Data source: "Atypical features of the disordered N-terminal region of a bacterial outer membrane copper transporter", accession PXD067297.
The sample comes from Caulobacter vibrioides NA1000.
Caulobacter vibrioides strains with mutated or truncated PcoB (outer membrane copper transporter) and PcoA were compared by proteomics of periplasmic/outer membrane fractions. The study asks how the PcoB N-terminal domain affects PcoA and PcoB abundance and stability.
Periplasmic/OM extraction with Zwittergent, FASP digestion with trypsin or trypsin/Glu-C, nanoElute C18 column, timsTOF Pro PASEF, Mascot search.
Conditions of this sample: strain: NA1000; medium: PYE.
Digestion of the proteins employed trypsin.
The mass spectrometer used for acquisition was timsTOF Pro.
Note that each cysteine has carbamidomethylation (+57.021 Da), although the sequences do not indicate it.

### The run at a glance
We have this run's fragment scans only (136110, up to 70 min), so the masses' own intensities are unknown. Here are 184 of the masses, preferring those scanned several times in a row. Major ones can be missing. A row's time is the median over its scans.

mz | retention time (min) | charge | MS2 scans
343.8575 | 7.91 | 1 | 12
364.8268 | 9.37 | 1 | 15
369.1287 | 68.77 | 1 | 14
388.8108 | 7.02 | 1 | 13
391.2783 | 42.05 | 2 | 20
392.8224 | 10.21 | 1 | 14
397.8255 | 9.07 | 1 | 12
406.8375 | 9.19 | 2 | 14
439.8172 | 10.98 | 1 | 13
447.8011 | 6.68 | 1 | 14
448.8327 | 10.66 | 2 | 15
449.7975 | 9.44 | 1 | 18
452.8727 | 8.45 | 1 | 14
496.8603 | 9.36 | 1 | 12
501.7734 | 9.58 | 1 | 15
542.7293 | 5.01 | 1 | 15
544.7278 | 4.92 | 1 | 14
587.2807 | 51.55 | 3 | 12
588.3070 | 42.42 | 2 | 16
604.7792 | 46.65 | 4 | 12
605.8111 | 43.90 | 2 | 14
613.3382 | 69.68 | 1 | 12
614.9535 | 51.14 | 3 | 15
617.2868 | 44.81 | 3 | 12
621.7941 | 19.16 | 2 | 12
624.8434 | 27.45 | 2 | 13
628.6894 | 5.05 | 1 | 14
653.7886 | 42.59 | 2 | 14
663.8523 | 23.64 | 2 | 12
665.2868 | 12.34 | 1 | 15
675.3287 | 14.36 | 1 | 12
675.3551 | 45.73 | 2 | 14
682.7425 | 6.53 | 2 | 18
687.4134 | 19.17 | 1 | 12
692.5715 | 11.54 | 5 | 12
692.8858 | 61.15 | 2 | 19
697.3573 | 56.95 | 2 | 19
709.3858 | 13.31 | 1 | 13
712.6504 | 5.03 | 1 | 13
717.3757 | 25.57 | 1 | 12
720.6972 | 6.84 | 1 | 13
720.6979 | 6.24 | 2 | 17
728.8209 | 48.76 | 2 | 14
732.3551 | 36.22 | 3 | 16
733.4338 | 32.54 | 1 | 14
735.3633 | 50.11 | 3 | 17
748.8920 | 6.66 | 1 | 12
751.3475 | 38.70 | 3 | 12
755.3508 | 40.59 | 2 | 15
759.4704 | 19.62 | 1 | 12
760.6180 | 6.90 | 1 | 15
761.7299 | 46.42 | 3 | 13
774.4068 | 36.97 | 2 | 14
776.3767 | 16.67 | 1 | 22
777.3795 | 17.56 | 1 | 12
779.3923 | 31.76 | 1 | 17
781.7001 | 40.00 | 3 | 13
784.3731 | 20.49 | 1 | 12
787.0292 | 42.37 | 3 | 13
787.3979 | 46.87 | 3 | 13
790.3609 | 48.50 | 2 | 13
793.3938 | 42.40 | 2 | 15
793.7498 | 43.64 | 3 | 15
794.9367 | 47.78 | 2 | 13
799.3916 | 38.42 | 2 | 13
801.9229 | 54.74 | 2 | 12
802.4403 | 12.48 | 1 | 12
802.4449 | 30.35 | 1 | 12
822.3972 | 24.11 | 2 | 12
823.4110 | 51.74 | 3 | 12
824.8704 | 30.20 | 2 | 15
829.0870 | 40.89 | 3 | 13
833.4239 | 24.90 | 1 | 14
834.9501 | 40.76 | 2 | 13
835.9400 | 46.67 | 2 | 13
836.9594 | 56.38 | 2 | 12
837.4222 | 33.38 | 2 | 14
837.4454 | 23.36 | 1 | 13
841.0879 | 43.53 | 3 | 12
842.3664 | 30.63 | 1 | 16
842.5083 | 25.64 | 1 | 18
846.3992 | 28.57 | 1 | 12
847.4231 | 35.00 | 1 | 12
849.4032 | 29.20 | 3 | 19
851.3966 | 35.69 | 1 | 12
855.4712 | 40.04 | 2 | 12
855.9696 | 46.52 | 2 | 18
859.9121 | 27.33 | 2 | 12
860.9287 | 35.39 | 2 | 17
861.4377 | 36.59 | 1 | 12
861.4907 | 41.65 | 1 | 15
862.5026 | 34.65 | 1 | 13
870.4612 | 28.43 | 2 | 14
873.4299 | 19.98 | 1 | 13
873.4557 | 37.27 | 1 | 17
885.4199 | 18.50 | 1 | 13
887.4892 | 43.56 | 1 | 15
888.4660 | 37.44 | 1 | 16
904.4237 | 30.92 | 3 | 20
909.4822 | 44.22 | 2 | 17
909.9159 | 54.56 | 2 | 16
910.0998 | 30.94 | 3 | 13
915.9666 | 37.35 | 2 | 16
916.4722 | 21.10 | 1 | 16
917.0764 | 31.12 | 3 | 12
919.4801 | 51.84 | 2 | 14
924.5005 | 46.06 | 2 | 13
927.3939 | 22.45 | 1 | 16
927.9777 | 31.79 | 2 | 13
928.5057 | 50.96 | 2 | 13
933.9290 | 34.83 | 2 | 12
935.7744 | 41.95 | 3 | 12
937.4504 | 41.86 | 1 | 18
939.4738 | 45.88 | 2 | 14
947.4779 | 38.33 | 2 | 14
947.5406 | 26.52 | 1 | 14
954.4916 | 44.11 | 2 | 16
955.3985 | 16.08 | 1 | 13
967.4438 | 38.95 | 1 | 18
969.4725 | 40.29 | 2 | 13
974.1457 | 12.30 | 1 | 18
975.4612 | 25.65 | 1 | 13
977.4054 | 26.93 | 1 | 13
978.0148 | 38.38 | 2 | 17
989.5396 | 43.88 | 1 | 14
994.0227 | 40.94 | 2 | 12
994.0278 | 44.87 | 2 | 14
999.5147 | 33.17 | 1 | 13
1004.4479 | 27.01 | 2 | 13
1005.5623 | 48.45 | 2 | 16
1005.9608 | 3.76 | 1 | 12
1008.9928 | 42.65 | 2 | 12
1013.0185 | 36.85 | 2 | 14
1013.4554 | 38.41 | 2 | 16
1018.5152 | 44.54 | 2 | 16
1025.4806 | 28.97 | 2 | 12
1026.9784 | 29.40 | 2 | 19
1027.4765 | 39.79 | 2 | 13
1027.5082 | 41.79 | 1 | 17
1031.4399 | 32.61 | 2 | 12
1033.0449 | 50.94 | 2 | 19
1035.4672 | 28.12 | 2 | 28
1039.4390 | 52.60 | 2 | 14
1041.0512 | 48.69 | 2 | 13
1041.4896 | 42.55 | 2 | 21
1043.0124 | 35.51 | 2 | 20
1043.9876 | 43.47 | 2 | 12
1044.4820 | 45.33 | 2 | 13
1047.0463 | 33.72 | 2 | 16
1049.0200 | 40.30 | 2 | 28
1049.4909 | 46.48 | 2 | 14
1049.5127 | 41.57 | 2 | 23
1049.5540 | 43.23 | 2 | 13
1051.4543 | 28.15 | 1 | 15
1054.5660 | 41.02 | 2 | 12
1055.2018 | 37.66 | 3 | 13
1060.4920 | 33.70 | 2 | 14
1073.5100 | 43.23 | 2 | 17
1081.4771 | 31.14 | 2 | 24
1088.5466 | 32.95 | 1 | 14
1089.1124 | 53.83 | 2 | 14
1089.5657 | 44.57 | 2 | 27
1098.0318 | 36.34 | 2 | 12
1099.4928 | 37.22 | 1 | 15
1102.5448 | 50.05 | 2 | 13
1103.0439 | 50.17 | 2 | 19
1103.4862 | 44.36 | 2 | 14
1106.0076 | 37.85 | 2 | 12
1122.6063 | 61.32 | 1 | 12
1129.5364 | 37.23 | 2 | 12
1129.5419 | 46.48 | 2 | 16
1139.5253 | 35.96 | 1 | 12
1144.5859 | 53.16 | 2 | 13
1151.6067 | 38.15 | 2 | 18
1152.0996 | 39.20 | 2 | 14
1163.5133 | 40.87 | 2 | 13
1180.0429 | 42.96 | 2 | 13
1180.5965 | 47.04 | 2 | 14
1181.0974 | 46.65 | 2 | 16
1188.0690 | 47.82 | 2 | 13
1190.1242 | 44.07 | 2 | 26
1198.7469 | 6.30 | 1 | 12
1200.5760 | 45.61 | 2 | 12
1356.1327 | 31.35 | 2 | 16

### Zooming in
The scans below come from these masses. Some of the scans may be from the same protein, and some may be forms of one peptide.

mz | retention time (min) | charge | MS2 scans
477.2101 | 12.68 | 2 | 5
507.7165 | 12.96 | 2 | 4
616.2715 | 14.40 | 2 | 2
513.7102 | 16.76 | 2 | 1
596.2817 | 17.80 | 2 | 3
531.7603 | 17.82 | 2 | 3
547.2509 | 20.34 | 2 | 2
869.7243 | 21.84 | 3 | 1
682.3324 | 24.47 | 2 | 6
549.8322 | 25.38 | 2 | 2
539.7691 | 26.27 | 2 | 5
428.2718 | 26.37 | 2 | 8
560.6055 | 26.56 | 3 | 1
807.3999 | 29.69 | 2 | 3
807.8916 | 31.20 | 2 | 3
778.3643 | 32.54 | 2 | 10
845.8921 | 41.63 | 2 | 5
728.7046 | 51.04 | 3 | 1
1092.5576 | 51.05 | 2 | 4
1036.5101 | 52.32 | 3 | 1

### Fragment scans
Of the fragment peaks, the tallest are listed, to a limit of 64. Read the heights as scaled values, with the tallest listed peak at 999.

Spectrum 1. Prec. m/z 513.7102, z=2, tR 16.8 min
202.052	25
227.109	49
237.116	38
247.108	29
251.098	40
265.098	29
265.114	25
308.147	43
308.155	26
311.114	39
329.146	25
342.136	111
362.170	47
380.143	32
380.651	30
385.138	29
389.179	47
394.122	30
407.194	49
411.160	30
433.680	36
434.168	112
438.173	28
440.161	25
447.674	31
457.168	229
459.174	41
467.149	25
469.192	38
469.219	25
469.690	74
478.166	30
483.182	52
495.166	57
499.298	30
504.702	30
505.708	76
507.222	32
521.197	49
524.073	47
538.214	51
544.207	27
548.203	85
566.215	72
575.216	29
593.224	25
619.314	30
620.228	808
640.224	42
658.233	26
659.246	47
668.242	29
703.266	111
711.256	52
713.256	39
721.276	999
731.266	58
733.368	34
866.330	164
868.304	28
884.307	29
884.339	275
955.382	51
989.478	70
Top hit: AAYTYDDAH
Confidence: 0.99
Other candidates: n/a
Source protein: TonB-dependent receptor (CCNA_00210, A0A0H3C4Q2)
Marked peaks: y_6 721.276, y_5 620.228, y_7 884.339, y_4 457.168, y_7-H2O 866.330, y_6-H2O 703.266, y_3 342.136, y_8 955.382, y_2 227.109, b_4 407.194, b_4-H2O 389.179, y_8-H2O(2+) 469.192, TYD internal 380.143, YDD internal 394.122, precursor-H2O(2+) 504.702

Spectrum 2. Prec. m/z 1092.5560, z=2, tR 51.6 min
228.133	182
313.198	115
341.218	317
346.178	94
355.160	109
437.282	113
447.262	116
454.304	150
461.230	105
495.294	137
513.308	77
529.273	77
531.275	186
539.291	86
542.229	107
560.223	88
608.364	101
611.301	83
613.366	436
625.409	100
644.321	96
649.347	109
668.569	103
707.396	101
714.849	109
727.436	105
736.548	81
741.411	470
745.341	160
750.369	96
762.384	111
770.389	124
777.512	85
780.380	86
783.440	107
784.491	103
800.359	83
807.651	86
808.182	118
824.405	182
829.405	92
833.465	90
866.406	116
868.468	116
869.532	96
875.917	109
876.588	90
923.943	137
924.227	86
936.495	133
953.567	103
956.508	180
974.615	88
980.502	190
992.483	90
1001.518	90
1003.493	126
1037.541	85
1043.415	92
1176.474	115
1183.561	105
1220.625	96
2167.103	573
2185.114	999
Top hit: NIIITADPYFQYTLANGGGR
Confidence: 0.70
Other candidates: n/a
Source protein: TonB-dependent receptor (CCNA_00210, A0A0H3C4Q2), if the peptide is right
Marked peaks: b_7 741.411, b_3 341.218, b_2 228.133, b_4 454.304, b_4-NH3 437.282, y_11 1183.561, b_6-H2O 608.364, y_4 346.178, b_9 1001.518

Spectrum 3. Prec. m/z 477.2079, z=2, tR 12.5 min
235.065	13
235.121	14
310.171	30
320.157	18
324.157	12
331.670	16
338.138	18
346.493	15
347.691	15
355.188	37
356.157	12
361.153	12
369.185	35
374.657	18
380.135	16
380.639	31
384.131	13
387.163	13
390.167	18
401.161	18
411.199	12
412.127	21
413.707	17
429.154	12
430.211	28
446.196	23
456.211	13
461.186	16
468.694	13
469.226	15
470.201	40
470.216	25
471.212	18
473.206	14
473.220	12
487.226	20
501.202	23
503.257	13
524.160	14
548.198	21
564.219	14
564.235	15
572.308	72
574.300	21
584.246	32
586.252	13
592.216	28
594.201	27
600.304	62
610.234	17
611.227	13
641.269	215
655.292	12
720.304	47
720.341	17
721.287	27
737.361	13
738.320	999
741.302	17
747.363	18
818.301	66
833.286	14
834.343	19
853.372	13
Top hit: TNPGNCYK
Confidence: 0.99
Other candidates: n/a
Source protein: TonB-dependent receptor (CCNA_00210, A0A0H3C4Q2)
Marked peaks: y_6 738.320, y_5 641.269, y_3 470.201, y_4 584.246, y_2 310.171, PGNCY internal 592.216, y_6-NH3 721.287, precursor-NH3(2+) 468.694, y_6-NH3(2+) 361.153, PGNC internal 429.154

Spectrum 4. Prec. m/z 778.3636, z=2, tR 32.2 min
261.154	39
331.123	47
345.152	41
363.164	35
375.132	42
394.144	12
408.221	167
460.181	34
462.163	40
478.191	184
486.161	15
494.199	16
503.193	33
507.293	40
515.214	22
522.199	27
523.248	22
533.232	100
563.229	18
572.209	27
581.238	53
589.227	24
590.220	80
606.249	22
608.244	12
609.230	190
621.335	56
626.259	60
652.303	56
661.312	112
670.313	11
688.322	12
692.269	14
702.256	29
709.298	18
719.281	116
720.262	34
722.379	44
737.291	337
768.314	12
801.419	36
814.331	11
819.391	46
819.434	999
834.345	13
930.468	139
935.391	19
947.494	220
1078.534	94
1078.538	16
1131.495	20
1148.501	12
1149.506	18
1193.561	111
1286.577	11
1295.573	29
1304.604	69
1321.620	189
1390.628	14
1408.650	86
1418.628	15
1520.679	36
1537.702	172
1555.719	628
Top hit: FSQDMQPTNVFGGK
Confidence: 0.99
Other candidates: n/a
Source protein: TonB-dependent receptor (CCNA_00210, A0A0H3C4Q2)
Marked peaks: y_8 819.434, precursor 1555.719, b_6 737.291, y_9 947.494, b_5 609.230, y_12 1321.620, b_4 478.191, y_4 408.221, y_9-NH3 930.468, b_6-H2O 719.281, y_12(2+) 661.312, y_11 1193.561, y_10 1078.534, y_13 1408.650, y_12-H2O(2+) 652.303, y_6 621.335, a_5 581.238, SQD internal 331.123, y_7 722.379, QDM internal 375.132, b_3-H2O 345.152, y_5 507.293, SQDM internal 462.163, y_3 261.154, y_8-H2O 801.419, b_3 363.164, b_4-H2O 460.181, b_6-NH3 720.262, QDMQ internal 503.193, b_11 1295.573, b_8 935.391, a_6 709.298, y_13-H2O 1390.628, b_7 834.345, b_10 1148.501

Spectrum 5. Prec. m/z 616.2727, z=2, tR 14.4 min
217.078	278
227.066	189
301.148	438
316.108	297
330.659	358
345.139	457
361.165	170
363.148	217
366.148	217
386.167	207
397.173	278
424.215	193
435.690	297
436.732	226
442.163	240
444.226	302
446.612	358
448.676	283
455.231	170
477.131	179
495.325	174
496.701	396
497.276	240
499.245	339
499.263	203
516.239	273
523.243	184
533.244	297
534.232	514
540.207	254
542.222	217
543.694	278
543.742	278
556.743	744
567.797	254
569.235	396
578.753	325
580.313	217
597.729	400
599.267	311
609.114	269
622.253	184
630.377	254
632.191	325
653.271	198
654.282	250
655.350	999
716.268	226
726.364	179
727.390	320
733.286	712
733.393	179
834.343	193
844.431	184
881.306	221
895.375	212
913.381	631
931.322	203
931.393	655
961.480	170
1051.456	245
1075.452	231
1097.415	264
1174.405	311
Top hit: EDTCARPTPGAG
Confidence: 0.60
Other candidates: n/a
Source protein: TonB-dependent receptor (CCNA_00210, A0A0H3C4Q2), if the peptide is right
Marked peaks: y_7 655.350, b_6 733.286, b_8 931.393, b_8-H2O 913.381, b_10-H2O(2+) 534.232, y_4 301.148, y_6 499.245, b_11(2+) 578.753, a_2 217.078, b_6-NH3 716.268, PTPGA internal 424.215, b_2-H2O 227.066

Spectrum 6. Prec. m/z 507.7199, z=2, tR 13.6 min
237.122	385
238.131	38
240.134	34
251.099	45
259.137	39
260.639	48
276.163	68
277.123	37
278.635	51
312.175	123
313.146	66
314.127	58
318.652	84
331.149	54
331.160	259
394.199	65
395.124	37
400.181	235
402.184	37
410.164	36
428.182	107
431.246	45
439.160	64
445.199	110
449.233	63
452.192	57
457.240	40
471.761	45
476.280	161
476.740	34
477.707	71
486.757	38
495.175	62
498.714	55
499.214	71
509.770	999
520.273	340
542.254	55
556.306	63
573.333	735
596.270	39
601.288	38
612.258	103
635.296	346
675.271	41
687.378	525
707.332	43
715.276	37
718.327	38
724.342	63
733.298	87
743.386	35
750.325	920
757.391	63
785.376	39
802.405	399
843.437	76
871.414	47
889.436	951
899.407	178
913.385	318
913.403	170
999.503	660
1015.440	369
Top hit: TYDDAHHR
Confidence: 0.99
Other candidates: n/a
Source protein: TonB-dependent receptor (CCNA_00210, A0A0H3C4Q2)
Marked peaks: y_6 750.325, a_2 237.122, y_5 635.296, y_4 520.273, y_7 913.385, y_2 312.175, y_6-NH3 733.298, precursor-NH3(2+) 499.214, y_3 449.233, b_4 495.175, precursor-H2O(2+) 498.714, y_4(2+) 260.639

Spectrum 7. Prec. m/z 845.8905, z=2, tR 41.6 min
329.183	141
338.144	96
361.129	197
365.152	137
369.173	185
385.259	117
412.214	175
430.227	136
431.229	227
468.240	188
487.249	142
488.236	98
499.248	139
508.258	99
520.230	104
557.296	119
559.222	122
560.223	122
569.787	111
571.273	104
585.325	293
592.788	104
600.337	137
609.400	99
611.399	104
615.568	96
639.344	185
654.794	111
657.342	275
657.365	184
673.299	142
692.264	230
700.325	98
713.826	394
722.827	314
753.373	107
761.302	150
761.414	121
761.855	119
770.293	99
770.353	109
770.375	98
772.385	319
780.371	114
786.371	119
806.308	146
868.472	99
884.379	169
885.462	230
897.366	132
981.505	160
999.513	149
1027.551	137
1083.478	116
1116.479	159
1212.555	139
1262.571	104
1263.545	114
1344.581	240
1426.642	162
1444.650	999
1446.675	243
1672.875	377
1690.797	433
Top hit: GSALTGGLDLNGDGDTLD
Confidence: 0.99
Other candidates: n/a
Source protein: TonB-dependent receptor (CCNA_00210, A0A0H3C4Q2)
Marked peaks: b_16 1444.650, b_9 772.385, y_14-H2O 1344.581, y_7 692.264, b_10 885.462, b_8-H2O 639.344, b_8 657.365, b_5-H2O 412.214, b_16-H2O 1426.642, b_11-H2O 981.505, b_11 999.513, y_8 806.308, b_6 487.249, b_4 329.183, b_5 430.227, y_5 520.230

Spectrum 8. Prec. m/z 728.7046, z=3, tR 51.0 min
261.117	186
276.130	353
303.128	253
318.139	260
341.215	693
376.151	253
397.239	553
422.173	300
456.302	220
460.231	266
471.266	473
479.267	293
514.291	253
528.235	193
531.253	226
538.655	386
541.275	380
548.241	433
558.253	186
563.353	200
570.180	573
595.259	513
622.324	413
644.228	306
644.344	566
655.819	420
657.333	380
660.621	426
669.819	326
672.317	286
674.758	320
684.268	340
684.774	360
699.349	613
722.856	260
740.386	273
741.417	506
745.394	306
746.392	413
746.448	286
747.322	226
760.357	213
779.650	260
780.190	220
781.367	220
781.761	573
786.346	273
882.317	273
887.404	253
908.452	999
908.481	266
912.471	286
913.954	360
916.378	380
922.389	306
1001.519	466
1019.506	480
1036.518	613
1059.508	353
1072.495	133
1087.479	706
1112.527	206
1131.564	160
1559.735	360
Top hit: NIIITADPYFQYTLANGGGR
Confidence: 0.90
Other candidates: n/a
Source protein: TonB-dependent receptor (CCNA_00210, A0A0H3C4Q2)
Marked peaks: y_9 908.452, b_3 341.215, y_10 1036.518, y_7 644.344, b_7 741.417, y_10-NH3 1019.506, b_9 1001.519, y_17-NH3(2+) 913.954, y_8 745.394, y_5 460.231, DPY internal 376.151, y_6 531.253, b_10-NH3 1131.564

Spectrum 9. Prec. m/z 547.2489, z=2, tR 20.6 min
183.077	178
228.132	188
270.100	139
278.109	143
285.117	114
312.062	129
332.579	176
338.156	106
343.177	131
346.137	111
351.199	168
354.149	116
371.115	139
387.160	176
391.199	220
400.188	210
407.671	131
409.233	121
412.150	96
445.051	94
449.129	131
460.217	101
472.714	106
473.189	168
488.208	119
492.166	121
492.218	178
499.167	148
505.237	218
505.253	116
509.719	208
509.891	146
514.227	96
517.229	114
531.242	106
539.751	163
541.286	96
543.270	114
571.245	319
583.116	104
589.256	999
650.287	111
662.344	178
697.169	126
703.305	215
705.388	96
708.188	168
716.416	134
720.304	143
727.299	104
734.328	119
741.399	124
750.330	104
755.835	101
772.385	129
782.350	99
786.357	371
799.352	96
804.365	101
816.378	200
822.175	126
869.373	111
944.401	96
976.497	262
Top hit: YNINPSNTGN
Confidence: 0.30
Other candidates: n/a
Source protein: TonB-dependent receptor (CCNA_00210, A0A0H3C4Q2), if the peptide is right
Marked peaks: y_6 589.256, b_7-NH3 786.357, y_6-H2O 571.245, b_3 391.199, b_4 505.237, y_7 703.305, y_8 816.378, y_4-H2O 387.160, b_2 278.109, b_4-NH3 488.208, y_8-NH3 799.352, b_9-NH3 944.401

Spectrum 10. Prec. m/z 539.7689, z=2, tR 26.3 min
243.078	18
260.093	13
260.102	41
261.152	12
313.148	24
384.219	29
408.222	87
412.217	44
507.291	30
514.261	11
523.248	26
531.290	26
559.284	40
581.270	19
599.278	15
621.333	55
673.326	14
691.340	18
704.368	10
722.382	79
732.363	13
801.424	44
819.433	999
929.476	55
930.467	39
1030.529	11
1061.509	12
Relative to scan 4, the neutral mass is about 477.19 Da lighter. Recurring here: scan 4's y_3, y_4, y_5, y_6, y_7 and y_8. Moved by the same mass: scan 4's b_6 to 260.102 (b_2 here).
Top hit: MQPTNVFGGK
Confidence: 0.99
Other candidates: n/a
Source protein: TonB-dependent receptor (CCNA_00210, A0A0H3C4Q2)
Marked peaks: y_8 819.433, y_4 408.222, y_7 722.382, y_6 621.333, y_9-H2O 929.476, y_8-H2O 801.424, PTNV internal 412.217, b_2 260.102, PTNVF internal 559.284, y_9-NH3 930.467, y_5 507.291, PTN internal 313.148, b_2-NH3 243.078, y_3 261.152, y_7-H2O 704.368

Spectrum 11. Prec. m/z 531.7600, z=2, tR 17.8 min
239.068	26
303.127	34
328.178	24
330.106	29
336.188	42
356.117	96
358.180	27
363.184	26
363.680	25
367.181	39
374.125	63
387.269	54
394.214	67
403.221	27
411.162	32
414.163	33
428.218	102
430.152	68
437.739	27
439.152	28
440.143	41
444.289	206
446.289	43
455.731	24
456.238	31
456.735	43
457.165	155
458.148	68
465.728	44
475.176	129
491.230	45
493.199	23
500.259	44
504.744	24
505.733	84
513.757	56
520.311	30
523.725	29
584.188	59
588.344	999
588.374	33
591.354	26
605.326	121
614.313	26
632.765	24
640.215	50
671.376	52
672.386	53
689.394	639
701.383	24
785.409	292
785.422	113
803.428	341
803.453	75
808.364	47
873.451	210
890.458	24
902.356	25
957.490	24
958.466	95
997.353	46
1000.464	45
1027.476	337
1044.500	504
Top hit: DGSNTGSGLVR
Confidence: 0.99
Other candidates: n/a
Source protein: TonB-dependent receptor (CCNA_00210, A0A0H3C4Q2)
Marked peaks: y_6 588.344, y_7 689.394, y_8 803.428, y_9-NH3 873.451, y_4 444.289, b_5-H2O 457.165, b_5 475.176, y_8-H2O 785.422, b_4-H2O 356.117, b_5-NH3 458.148, b_4 374.125, y_3 387.269, y_7-H2O 671.376, y_10-NH3(2+) 465.728, y_7-H2O(2+) 336.188, SNT internal 303.127, y_9 890.458

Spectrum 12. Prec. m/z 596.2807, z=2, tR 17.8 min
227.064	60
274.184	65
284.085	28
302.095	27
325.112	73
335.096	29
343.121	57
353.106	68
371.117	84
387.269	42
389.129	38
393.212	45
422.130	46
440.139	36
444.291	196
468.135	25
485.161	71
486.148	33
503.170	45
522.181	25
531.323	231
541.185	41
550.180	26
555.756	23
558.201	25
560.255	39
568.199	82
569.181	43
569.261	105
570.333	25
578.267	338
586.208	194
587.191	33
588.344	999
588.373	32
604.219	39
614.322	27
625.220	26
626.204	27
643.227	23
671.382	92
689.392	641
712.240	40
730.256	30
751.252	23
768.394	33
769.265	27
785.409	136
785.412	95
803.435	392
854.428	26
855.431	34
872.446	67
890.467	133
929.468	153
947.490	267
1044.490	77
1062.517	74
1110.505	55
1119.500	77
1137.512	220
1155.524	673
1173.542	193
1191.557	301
Against scan 11, this peptide measures about 129.04 Da heavier. Recurring here: that scan's y_3, y_4, y_6, y_7, y_8 and y_9. Shifted by that mass: scan 11's b_4 to 503.170 (b_5 here), b_5 to 604.219 (b_6 here).
Top hit: EDGSNTGSGLVR
Confidence: 0.99
Other candidates: n/a
Source protein: TonB-dependent receptor (CCNA_00210, A0A0H3C4Q2)
Marked peaks: y_6 588.344, y_7 689.392, y_8 803.435, precursor 1191.557, y_10 947.490, y_5 531.323, y_4 444.291, b_6-H2O 586.208, y_10-H2O 929.468, y_9 890.467, y_7-H2O 671.382, b_4-H2O 371.117, y_11 1062.517, b_5-H2O 485.161, y_9-H2O 872.446, y_2 274.184, b_2-H2O 227.064, y_8-H2O(2+) 393.212, b_5 503.170, y_3 387.269, b_6 604.219, b_4 389.129, b_6-NH3 587.191, b_5-NH3 486.148, b_8-H2O 730.256, b_3-H2O 284.085, b_3 302.095, y_6-H2O 570.333, b_7-H2O 643.227

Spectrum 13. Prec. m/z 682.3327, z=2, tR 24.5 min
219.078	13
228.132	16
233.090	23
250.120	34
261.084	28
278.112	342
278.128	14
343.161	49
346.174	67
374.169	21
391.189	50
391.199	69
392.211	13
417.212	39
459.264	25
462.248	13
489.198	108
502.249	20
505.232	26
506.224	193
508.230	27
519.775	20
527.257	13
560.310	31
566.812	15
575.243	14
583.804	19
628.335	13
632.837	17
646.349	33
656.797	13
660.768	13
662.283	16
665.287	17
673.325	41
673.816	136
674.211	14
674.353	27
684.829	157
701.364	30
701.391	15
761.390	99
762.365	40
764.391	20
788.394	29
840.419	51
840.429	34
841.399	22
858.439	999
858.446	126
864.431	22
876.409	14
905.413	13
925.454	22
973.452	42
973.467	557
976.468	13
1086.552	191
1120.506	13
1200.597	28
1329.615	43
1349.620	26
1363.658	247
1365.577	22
Top hit: YNIN(+0.98)PSNTGNLR
Confidence: 0.99
Other candidates: n/a
Source protein: TonB-dependent receptor (CCNA_00210, A0A0H3C4Q2)
Marked peaks: y_9 973.467, b_2 278.112, precursor 1363.658, b_4 506.224, y_10 1086.552, precursor-NH3(2+) 673.816, y_8 858.446, b_4-NH3 489.198, y_7 761.390, b_3 391.199, NIN(+0.98) internal 343.161, precursor-H2O(2+) 673.325, a_2 250.120, y_8-H2O 840.429, y_5 560.310, y_11 1200.597, b_2-NH3 261.084, y_6 674.353, y_4 459.264, b_3-NH3 374.169, NI internal 228.132, b_8 905.413

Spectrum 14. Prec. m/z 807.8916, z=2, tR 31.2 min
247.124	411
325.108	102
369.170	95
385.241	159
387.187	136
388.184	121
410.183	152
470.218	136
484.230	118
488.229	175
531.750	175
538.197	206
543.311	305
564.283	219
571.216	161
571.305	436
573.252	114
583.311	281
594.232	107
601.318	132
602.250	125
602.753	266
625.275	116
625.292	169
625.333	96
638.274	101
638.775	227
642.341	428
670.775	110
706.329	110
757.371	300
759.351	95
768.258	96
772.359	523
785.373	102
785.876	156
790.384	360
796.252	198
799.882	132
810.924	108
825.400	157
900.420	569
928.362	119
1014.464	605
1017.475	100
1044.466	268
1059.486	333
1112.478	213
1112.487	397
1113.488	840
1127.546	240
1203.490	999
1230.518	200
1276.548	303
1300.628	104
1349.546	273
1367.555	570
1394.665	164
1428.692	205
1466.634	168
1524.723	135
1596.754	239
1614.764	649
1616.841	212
Top hit: VSQ(+0.98)ATLNQFSAEYR
Confidence: 0.95
Other candidates: n/a
Source protein: TonB-dependent receptor (CCNA_00210, A0A0H3C4Q2)
Marked peaks: precursor 1614.764, y_8 1014.464, y_7 900.420, y_6 772.359, b_6-H2O 583.311, y_9 1127.546, y_9(2+) 564.283, b_5 488.229, y_5 625.292, b_8-H2O 825.400, b_4 387.187, b_6 601.318, y_12-NH3(2+) 706.329

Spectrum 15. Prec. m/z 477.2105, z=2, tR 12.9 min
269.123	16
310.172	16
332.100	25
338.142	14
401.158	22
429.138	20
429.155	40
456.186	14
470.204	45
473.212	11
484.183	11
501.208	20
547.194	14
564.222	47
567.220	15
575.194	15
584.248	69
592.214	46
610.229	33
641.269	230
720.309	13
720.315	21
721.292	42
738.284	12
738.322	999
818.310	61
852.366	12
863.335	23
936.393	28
Same precursor as scan 3 and at about the same time. Shared peaks include scan 3's y_2, y_3, y_4, y_5 and y_6.
Top hit: TNPGNCYK
Confidence: 0.99
Other candidates: n/a
Source protein: TonB-dependent receptor (CCNA_00210, A0A0H3C4Q2)
Marked peaks: y_6 738.322, y_5 641.269, y_4 584.248, PGNCY internal 592.214, y_3 470.204, y_6-NH3 721.292, PGNC internal 429.155, GNC internal 332.100, NPG internal 269.123, y_2 310.172, y_4-NH3 567.220, y_7 852.366

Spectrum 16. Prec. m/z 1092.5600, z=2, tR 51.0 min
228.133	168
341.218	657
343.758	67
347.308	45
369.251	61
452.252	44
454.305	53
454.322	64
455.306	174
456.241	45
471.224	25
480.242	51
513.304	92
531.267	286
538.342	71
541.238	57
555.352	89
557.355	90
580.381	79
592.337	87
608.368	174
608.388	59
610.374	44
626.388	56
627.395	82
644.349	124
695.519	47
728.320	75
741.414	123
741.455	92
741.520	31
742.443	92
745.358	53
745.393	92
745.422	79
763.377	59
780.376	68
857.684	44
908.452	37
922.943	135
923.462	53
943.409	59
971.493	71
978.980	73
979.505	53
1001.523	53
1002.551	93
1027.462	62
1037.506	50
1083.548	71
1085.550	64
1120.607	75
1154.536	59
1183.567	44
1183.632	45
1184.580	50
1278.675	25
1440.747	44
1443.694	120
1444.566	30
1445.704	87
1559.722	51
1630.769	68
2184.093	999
Same neutral mass as scan 8, in a different charge state and at about the same time. Recurring here: that scan's b_3, b_7, b_9, y_7, y_8 and y_9.
Top hit: NIIITADPYFQYTLANGGGR
Confidence: 0.99
Other candidates: n/a
Source protein: TonB-dependent receptor (CCNA_00210, A0A0H3C4Q2)
Marked peaks: precursor 2184.093, b_3 341.218, y_6 531.267, b_6-H2O 608.368, b_2 228.133, y_7 644.349, b_7 741.414, y_13 1443.694, y_8 745.393, b_5 555.352, y_18(2+) 978.980, precursor-H2O(2+) 1083.548, b_6 626.388, b_4 454.305, b_9 1001.523, y_11 isotope 1184.580, y_11 1183.567, y_9 908.452

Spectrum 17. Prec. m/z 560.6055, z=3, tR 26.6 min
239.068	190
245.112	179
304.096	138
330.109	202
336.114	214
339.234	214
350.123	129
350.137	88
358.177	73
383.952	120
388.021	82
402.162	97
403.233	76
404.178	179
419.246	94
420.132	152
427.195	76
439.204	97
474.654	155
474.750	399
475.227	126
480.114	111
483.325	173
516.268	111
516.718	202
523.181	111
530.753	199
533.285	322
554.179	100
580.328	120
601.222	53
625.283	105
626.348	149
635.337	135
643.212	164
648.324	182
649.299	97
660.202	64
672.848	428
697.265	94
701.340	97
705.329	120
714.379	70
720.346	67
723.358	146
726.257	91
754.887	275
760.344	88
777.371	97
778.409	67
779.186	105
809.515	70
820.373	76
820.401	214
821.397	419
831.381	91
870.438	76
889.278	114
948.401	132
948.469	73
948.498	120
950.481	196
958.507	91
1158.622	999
Top hit: DGYGEPIKTADGGIMR
Confidence: 0.90
Other candidates: n/a
Source protein: TonB-dependent receptor (CCNA_00210, A0A0H3C4Q2)
Marked peaks: y_11 1158.622, y_13(2+) 672.848, y_9(2+) 474.750, y_5 533.285, b_3 336.114, y_8 820.401, y_6 648.324, PIKTAD internal 626.348, y_12-H2O(2+) 635.337, y_9 948.498, y_5-NH3 516.268, y_7-H2O 701.340, y_3 419.246, b_6-H2O 601.222

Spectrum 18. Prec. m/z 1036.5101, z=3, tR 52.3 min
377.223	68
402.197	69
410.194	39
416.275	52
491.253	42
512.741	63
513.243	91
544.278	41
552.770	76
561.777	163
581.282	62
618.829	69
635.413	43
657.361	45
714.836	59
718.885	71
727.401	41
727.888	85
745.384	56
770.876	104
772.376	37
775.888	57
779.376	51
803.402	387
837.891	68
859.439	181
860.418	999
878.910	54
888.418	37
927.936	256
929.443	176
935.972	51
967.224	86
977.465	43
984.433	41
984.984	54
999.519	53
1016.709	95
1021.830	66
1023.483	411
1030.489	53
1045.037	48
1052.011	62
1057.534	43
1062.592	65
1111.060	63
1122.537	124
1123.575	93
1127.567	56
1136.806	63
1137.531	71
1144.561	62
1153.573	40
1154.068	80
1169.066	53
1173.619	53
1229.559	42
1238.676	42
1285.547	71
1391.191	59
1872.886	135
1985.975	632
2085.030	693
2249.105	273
Against scan 7, this peptide measures about 1416.74 Da heavier. The peaks in common include that scan's b_8, b_9 and b_11.
Top hit: GSALTGGLDLNGDGDTLDTVLVYGPNTTNTR
Confidence: 0.90
Other candidates: n/a
Source protein: TonB-dependent receptor (CCNA_00210, A0A0H3C4Q2)
Marked peaks: y_8 860.418, b_22 2085.030, b_21 1985.975, y_9 1023.483, y_7 803.402, y_10(2+) 561.777, b_20 1872.886, y_10 1122.537, y_10-H2O(2+) 552.770, y_7(2+) 402.197, y_14(2+) 775.888, b_11 999.519, precursor-H2O(3+) 1030.489, b_8 657.361, y_4 491.253, b_7 544.278, b_9 772.376

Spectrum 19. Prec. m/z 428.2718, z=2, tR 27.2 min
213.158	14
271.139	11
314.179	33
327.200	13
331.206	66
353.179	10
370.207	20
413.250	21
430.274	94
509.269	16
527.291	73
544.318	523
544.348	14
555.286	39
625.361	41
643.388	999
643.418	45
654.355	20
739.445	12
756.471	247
Top hit: VLVNVGVR
Confidence: 0.99
Other candidates: n/a
Source protein: TonB-dependent receptor (CCNA_00210, A0A0H3C4Q2)
Marked peaks: y_6 643.388, y_5 544.318, y_7 756.471, y_4 430.274, y_5-NH3 527.291, y_3 331.206, y_3-NH3 314.179, y_4-NH3 413.250, VNVG internal 370.207, b_2 213.158, LVN internal 327.200, y_7-NH3 739.445, NVG internal 271.139

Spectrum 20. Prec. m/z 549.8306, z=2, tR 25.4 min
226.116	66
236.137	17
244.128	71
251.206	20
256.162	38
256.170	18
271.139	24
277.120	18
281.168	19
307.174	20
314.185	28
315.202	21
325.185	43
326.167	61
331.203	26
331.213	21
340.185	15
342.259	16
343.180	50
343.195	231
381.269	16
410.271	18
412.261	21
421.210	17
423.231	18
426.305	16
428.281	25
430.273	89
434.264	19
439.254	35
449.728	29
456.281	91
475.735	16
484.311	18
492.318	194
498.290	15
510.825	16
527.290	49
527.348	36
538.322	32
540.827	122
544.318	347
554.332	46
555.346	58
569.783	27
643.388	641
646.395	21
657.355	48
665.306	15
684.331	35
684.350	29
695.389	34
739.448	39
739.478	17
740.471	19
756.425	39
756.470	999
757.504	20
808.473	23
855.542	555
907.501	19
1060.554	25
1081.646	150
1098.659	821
Compared with scan 19, this peptide measures about 243.12 Da heavier. Recurring here: that scan's y_3, y_4, y_5, y_6 and y_7. Moved by the same mass: scan 19's b_2 to 456.281 (b_4 here).
Top hit: DKVLVNVGVR
Confidence: 0.99
Other candidates: n/a
Source protein: TonB-dependent receptor (CCNA_00210, A0A0H3C4Q2)
Marked peaks: y_7 756.470, precursor 1098.659, y_6 643.388, y_8 855.542, y_5 544.318, b_3 343.195, y_9(2+) 492.318, precursor-H2O(2+) 540.827, b_4 456.281, y_4 430.273, b_2 244.128, b_2-H2O 226.116, b_3-NH3 326.167, b_5 555.346, y_5-NH3 527.290, b_3-H2O 325.185, y_7-NH3 739.448, b_4-NH3 439.254, b_5-NH3 538.322, y_3-NH3 314.185, y_8(2+) 428.281, NVG internal 271.139, a_3 315.202, y_3 331.213

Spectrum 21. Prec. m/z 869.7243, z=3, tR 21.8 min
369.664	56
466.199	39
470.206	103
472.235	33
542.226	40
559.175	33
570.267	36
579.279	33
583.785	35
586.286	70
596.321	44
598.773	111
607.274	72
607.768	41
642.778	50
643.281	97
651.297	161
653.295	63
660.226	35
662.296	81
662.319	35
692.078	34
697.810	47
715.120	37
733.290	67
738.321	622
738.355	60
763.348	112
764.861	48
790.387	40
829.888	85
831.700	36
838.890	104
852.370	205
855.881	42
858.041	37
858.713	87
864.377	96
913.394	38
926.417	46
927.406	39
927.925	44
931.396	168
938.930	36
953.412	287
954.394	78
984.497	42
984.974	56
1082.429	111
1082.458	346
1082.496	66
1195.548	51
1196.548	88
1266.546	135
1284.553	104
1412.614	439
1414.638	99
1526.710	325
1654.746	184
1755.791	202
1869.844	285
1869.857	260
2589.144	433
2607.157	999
Against scan 15, this peptide measures about 1653.74 Da heavier. Recurring here: that scan's y_3, y_6 and y_7.
Top hit: EDTCARPTPGAGAQIETNPGNCYK
Confidence: 0.90
Other candidates: n/a
Source protein: TonB-dependent receptor (CCNA_00210, A0A0H3C4Q2)
Marked peaks: precursor 2607.157, y_6 738.321, b_14 1412.614, y_9 1082.458, y_8 953.412, b_18 1869.844, y_7 852.370, b_17 1755.791, b_16 1654.746, b_8 931.396, b_13-H2O 1266.546, b_15(2+) 763.348, y_16(2+) 838.890, b_13 1284.553, y_3 470.206, y_16-H2O(2+) 829.888, y_11(2+) 662.296, b_12(2+) 607.274, b_6 733.290, y_11-H2O(2+) 653.295, y_6(2+) 369.664, y_10 1195.548, b_13(2+) 642.778, y_12(2+) 697.810, b_18-H2O(2+) 926.417, b_8(2+) 466.199, b_8-H2O 913.394, b_5-H2O 559.175, QIET internal 472.235

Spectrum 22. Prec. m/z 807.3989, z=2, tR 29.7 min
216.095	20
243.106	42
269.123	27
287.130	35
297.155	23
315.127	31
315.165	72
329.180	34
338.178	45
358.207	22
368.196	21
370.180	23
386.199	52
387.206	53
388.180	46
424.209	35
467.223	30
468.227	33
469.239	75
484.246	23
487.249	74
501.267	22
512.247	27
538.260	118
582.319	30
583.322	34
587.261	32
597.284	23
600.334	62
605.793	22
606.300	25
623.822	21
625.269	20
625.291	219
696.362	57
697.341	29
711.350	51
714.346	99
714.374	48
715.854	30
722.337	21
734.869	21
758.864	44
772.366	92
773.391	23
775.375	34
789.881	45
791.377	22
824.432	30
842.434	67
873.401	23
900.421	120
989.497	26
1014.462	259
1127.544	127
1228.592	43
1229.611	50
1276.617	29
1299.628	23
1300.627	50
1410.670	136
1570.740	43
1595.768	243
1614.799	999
Compared with scan 14, this peptide measures about 0.99 Da lighter. The peaks in common include that scan's y_5, y_6, y_7, y_8 and y_9. Moved by the same mass: that scan's b_4 to 386.199, b_5 to 487.249, b_6 to 600.334.
Top hit: VSQATLNQFSAEYR
Confidence: 0.99
Other candidates: n/a
Source protein: TonB-dependent receptor (CCNA_00210, A0A0H3C4Q2)
Marked peaks: y_8 1014.462, y_5 625.291, y_12-NH3 1410.670, y_9 1127.544, y_7 900.421, y_4 538.260, y_12(2+) 714.346, y_6 772.366, b_5-H2O 469.239, b_5 487.249, b_3 315.165, b_8 842.434, b_6 600.334, b_7-H2O 696.362, b_4 386.199, b_7 714.374, SQAT internal 388.180, y_2 338.178, y_10 1228.592, NQ internal 243.106, TLN internal 329.180, b_6-H2O 582.319, y_3 467.223, b_12 1276.617, b_9 989.497, y_10-H2O(2+) isotope 606.300, b_3-H2O 297.155, y_11 1299.628, a_4 358.207, y_10-H2O(2+) 605.793, b_4-H2O 368.196, SQ internal 216.095

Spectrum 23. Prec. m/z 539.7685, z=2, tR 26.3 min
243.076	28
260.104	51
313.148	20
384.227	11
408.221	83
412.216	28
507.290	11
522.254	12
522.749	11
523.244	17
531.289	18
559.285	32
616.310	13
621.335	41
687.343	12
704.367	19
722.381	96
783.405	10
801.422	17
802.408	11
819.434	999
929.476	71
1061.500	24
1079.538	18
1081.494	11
Same precursor as scan 10 and at about the same time. The peaks in common include scan 10's b_2, y_4, y_5, y_6, y_7 and y_8.
Top hit: MQPTNVFGGK
Confidence: 0.99
Other candidates: n/a
Source protein: TonB-dependent receptor (CCNA_00210, A0A0H3C4Q2)
Marked peaks: y_8 819.434, y_7 722.381, y_4 408.221, y_9-H2O 929.476, b_2 260.104, y_6 621.335, PTNVF internal 559.285, PTNV internal 412.216, b_2-NH3 243.076, PTN internal 313.148, y_7-H2O 704.367, y_8-H2O 801.422, PTNVFG internal 616.310, y_8-NH3 802.408, y_5 507.290

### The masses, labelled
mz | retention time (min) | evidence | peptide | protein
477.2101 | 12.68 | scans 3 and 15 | TNPGNCYK | TonB-dependent receptor (A0A0H3C4Q2)
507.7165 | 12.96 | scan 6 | TYDDAHHR | TonB-dependent receptor (A0A0H3C4Q2)
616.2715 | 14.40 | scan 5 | EDTCARPTPGAG (uncertain) | TonB-dependent receptor (A0A0H3C4Q2), if the peptide is right
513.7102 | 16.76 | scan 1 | AAYTYDDAH | TonB-dependent receptor (A0A0H3C4Q2)
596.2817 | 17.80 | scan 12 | EDGSNTGSGLVR | TonB-dependent receptor (A0A0H3C4Q2)
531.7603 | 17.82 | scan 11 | DGSNTGSGLVR | TonB-dependent receptor (A0A0H3C4Q2)
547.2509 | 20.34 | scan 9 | YNINPSNTGN (only a guess) | TonB-dependent receptor (A0A0H3C4Q2), if the peptide is right
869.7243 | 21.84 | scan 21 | EDTCARPTPGAGAQIETNPGNCYK | TonB-dependent receptor (A0A0H3C4Q2)
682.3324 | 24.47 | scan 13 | YNIN(+0.98)PSNTGNLR | TonB-dependent receptor (A0A0H3C4Q2)
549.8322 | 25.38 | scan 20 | DKVLVNVGVR | TonB-dependent receptor (A0A0H3C4Q2)
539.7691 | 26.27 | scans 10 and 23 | MQPTNVFGGK | TonB-dependent receptor (A0A0H3C4Q2)
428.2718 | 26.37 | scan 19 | VLVNVGVR | TonB-dependent receptor (A0A0H3C4Q2)
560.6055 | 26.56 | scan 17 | DGYGEPIKTADGGIMR | TonB-dependent receptor (A0A0H3C4Q2)
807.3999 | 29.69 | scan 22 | VSQATLNQFSAEYR | TonB-dependent receptor (A0A0H3C4Q2)
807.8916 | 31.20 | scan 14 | VSQ(+0.98)ATLNQFSAEYR | TonB-dependent receptor (A0A0H3C4Q2)
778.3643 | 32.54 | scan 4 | FSQDMQPTNVFGGK | TonB-dependent receptor (A0A0H3C4Q2)
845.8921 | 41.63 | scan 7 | GSALTGGLDLNGDGDTLD | TonB-dependent receptor (A0A0H3C4Q2)
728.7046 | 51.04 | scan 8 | NIIITADPYFQYTLANGGGR | TonB-dependent receptor (A0A0H3C4Q2)
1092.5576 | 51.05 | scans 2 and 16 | NIIITADPYFQYTLANGGGR | TonB-dependent receptor (A0A0H3C4Q2)
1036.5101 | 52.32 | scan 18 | GSALTGGLDLNGDGDTLDTVLVYGPNTTNTR | TonB-dependent receptor (A0A0H3C4Q2)

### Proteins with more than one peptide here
- Scans 1, 3, 4, 6, 7, 8, 10, 11, 12, 13, 14, 15, 16, 17, 18, 19, 20, 21, 22 and 23: 16 peptides of TonB-dependent receptor (CCNA_00210, A0A0H3C4Q2). These scans cover residues 276-311, 321-340, 345-387, 407-417, 425-454, 459-472 and 478-487 of its 803 residues. Scans 2, 5 and 9 may belong here too.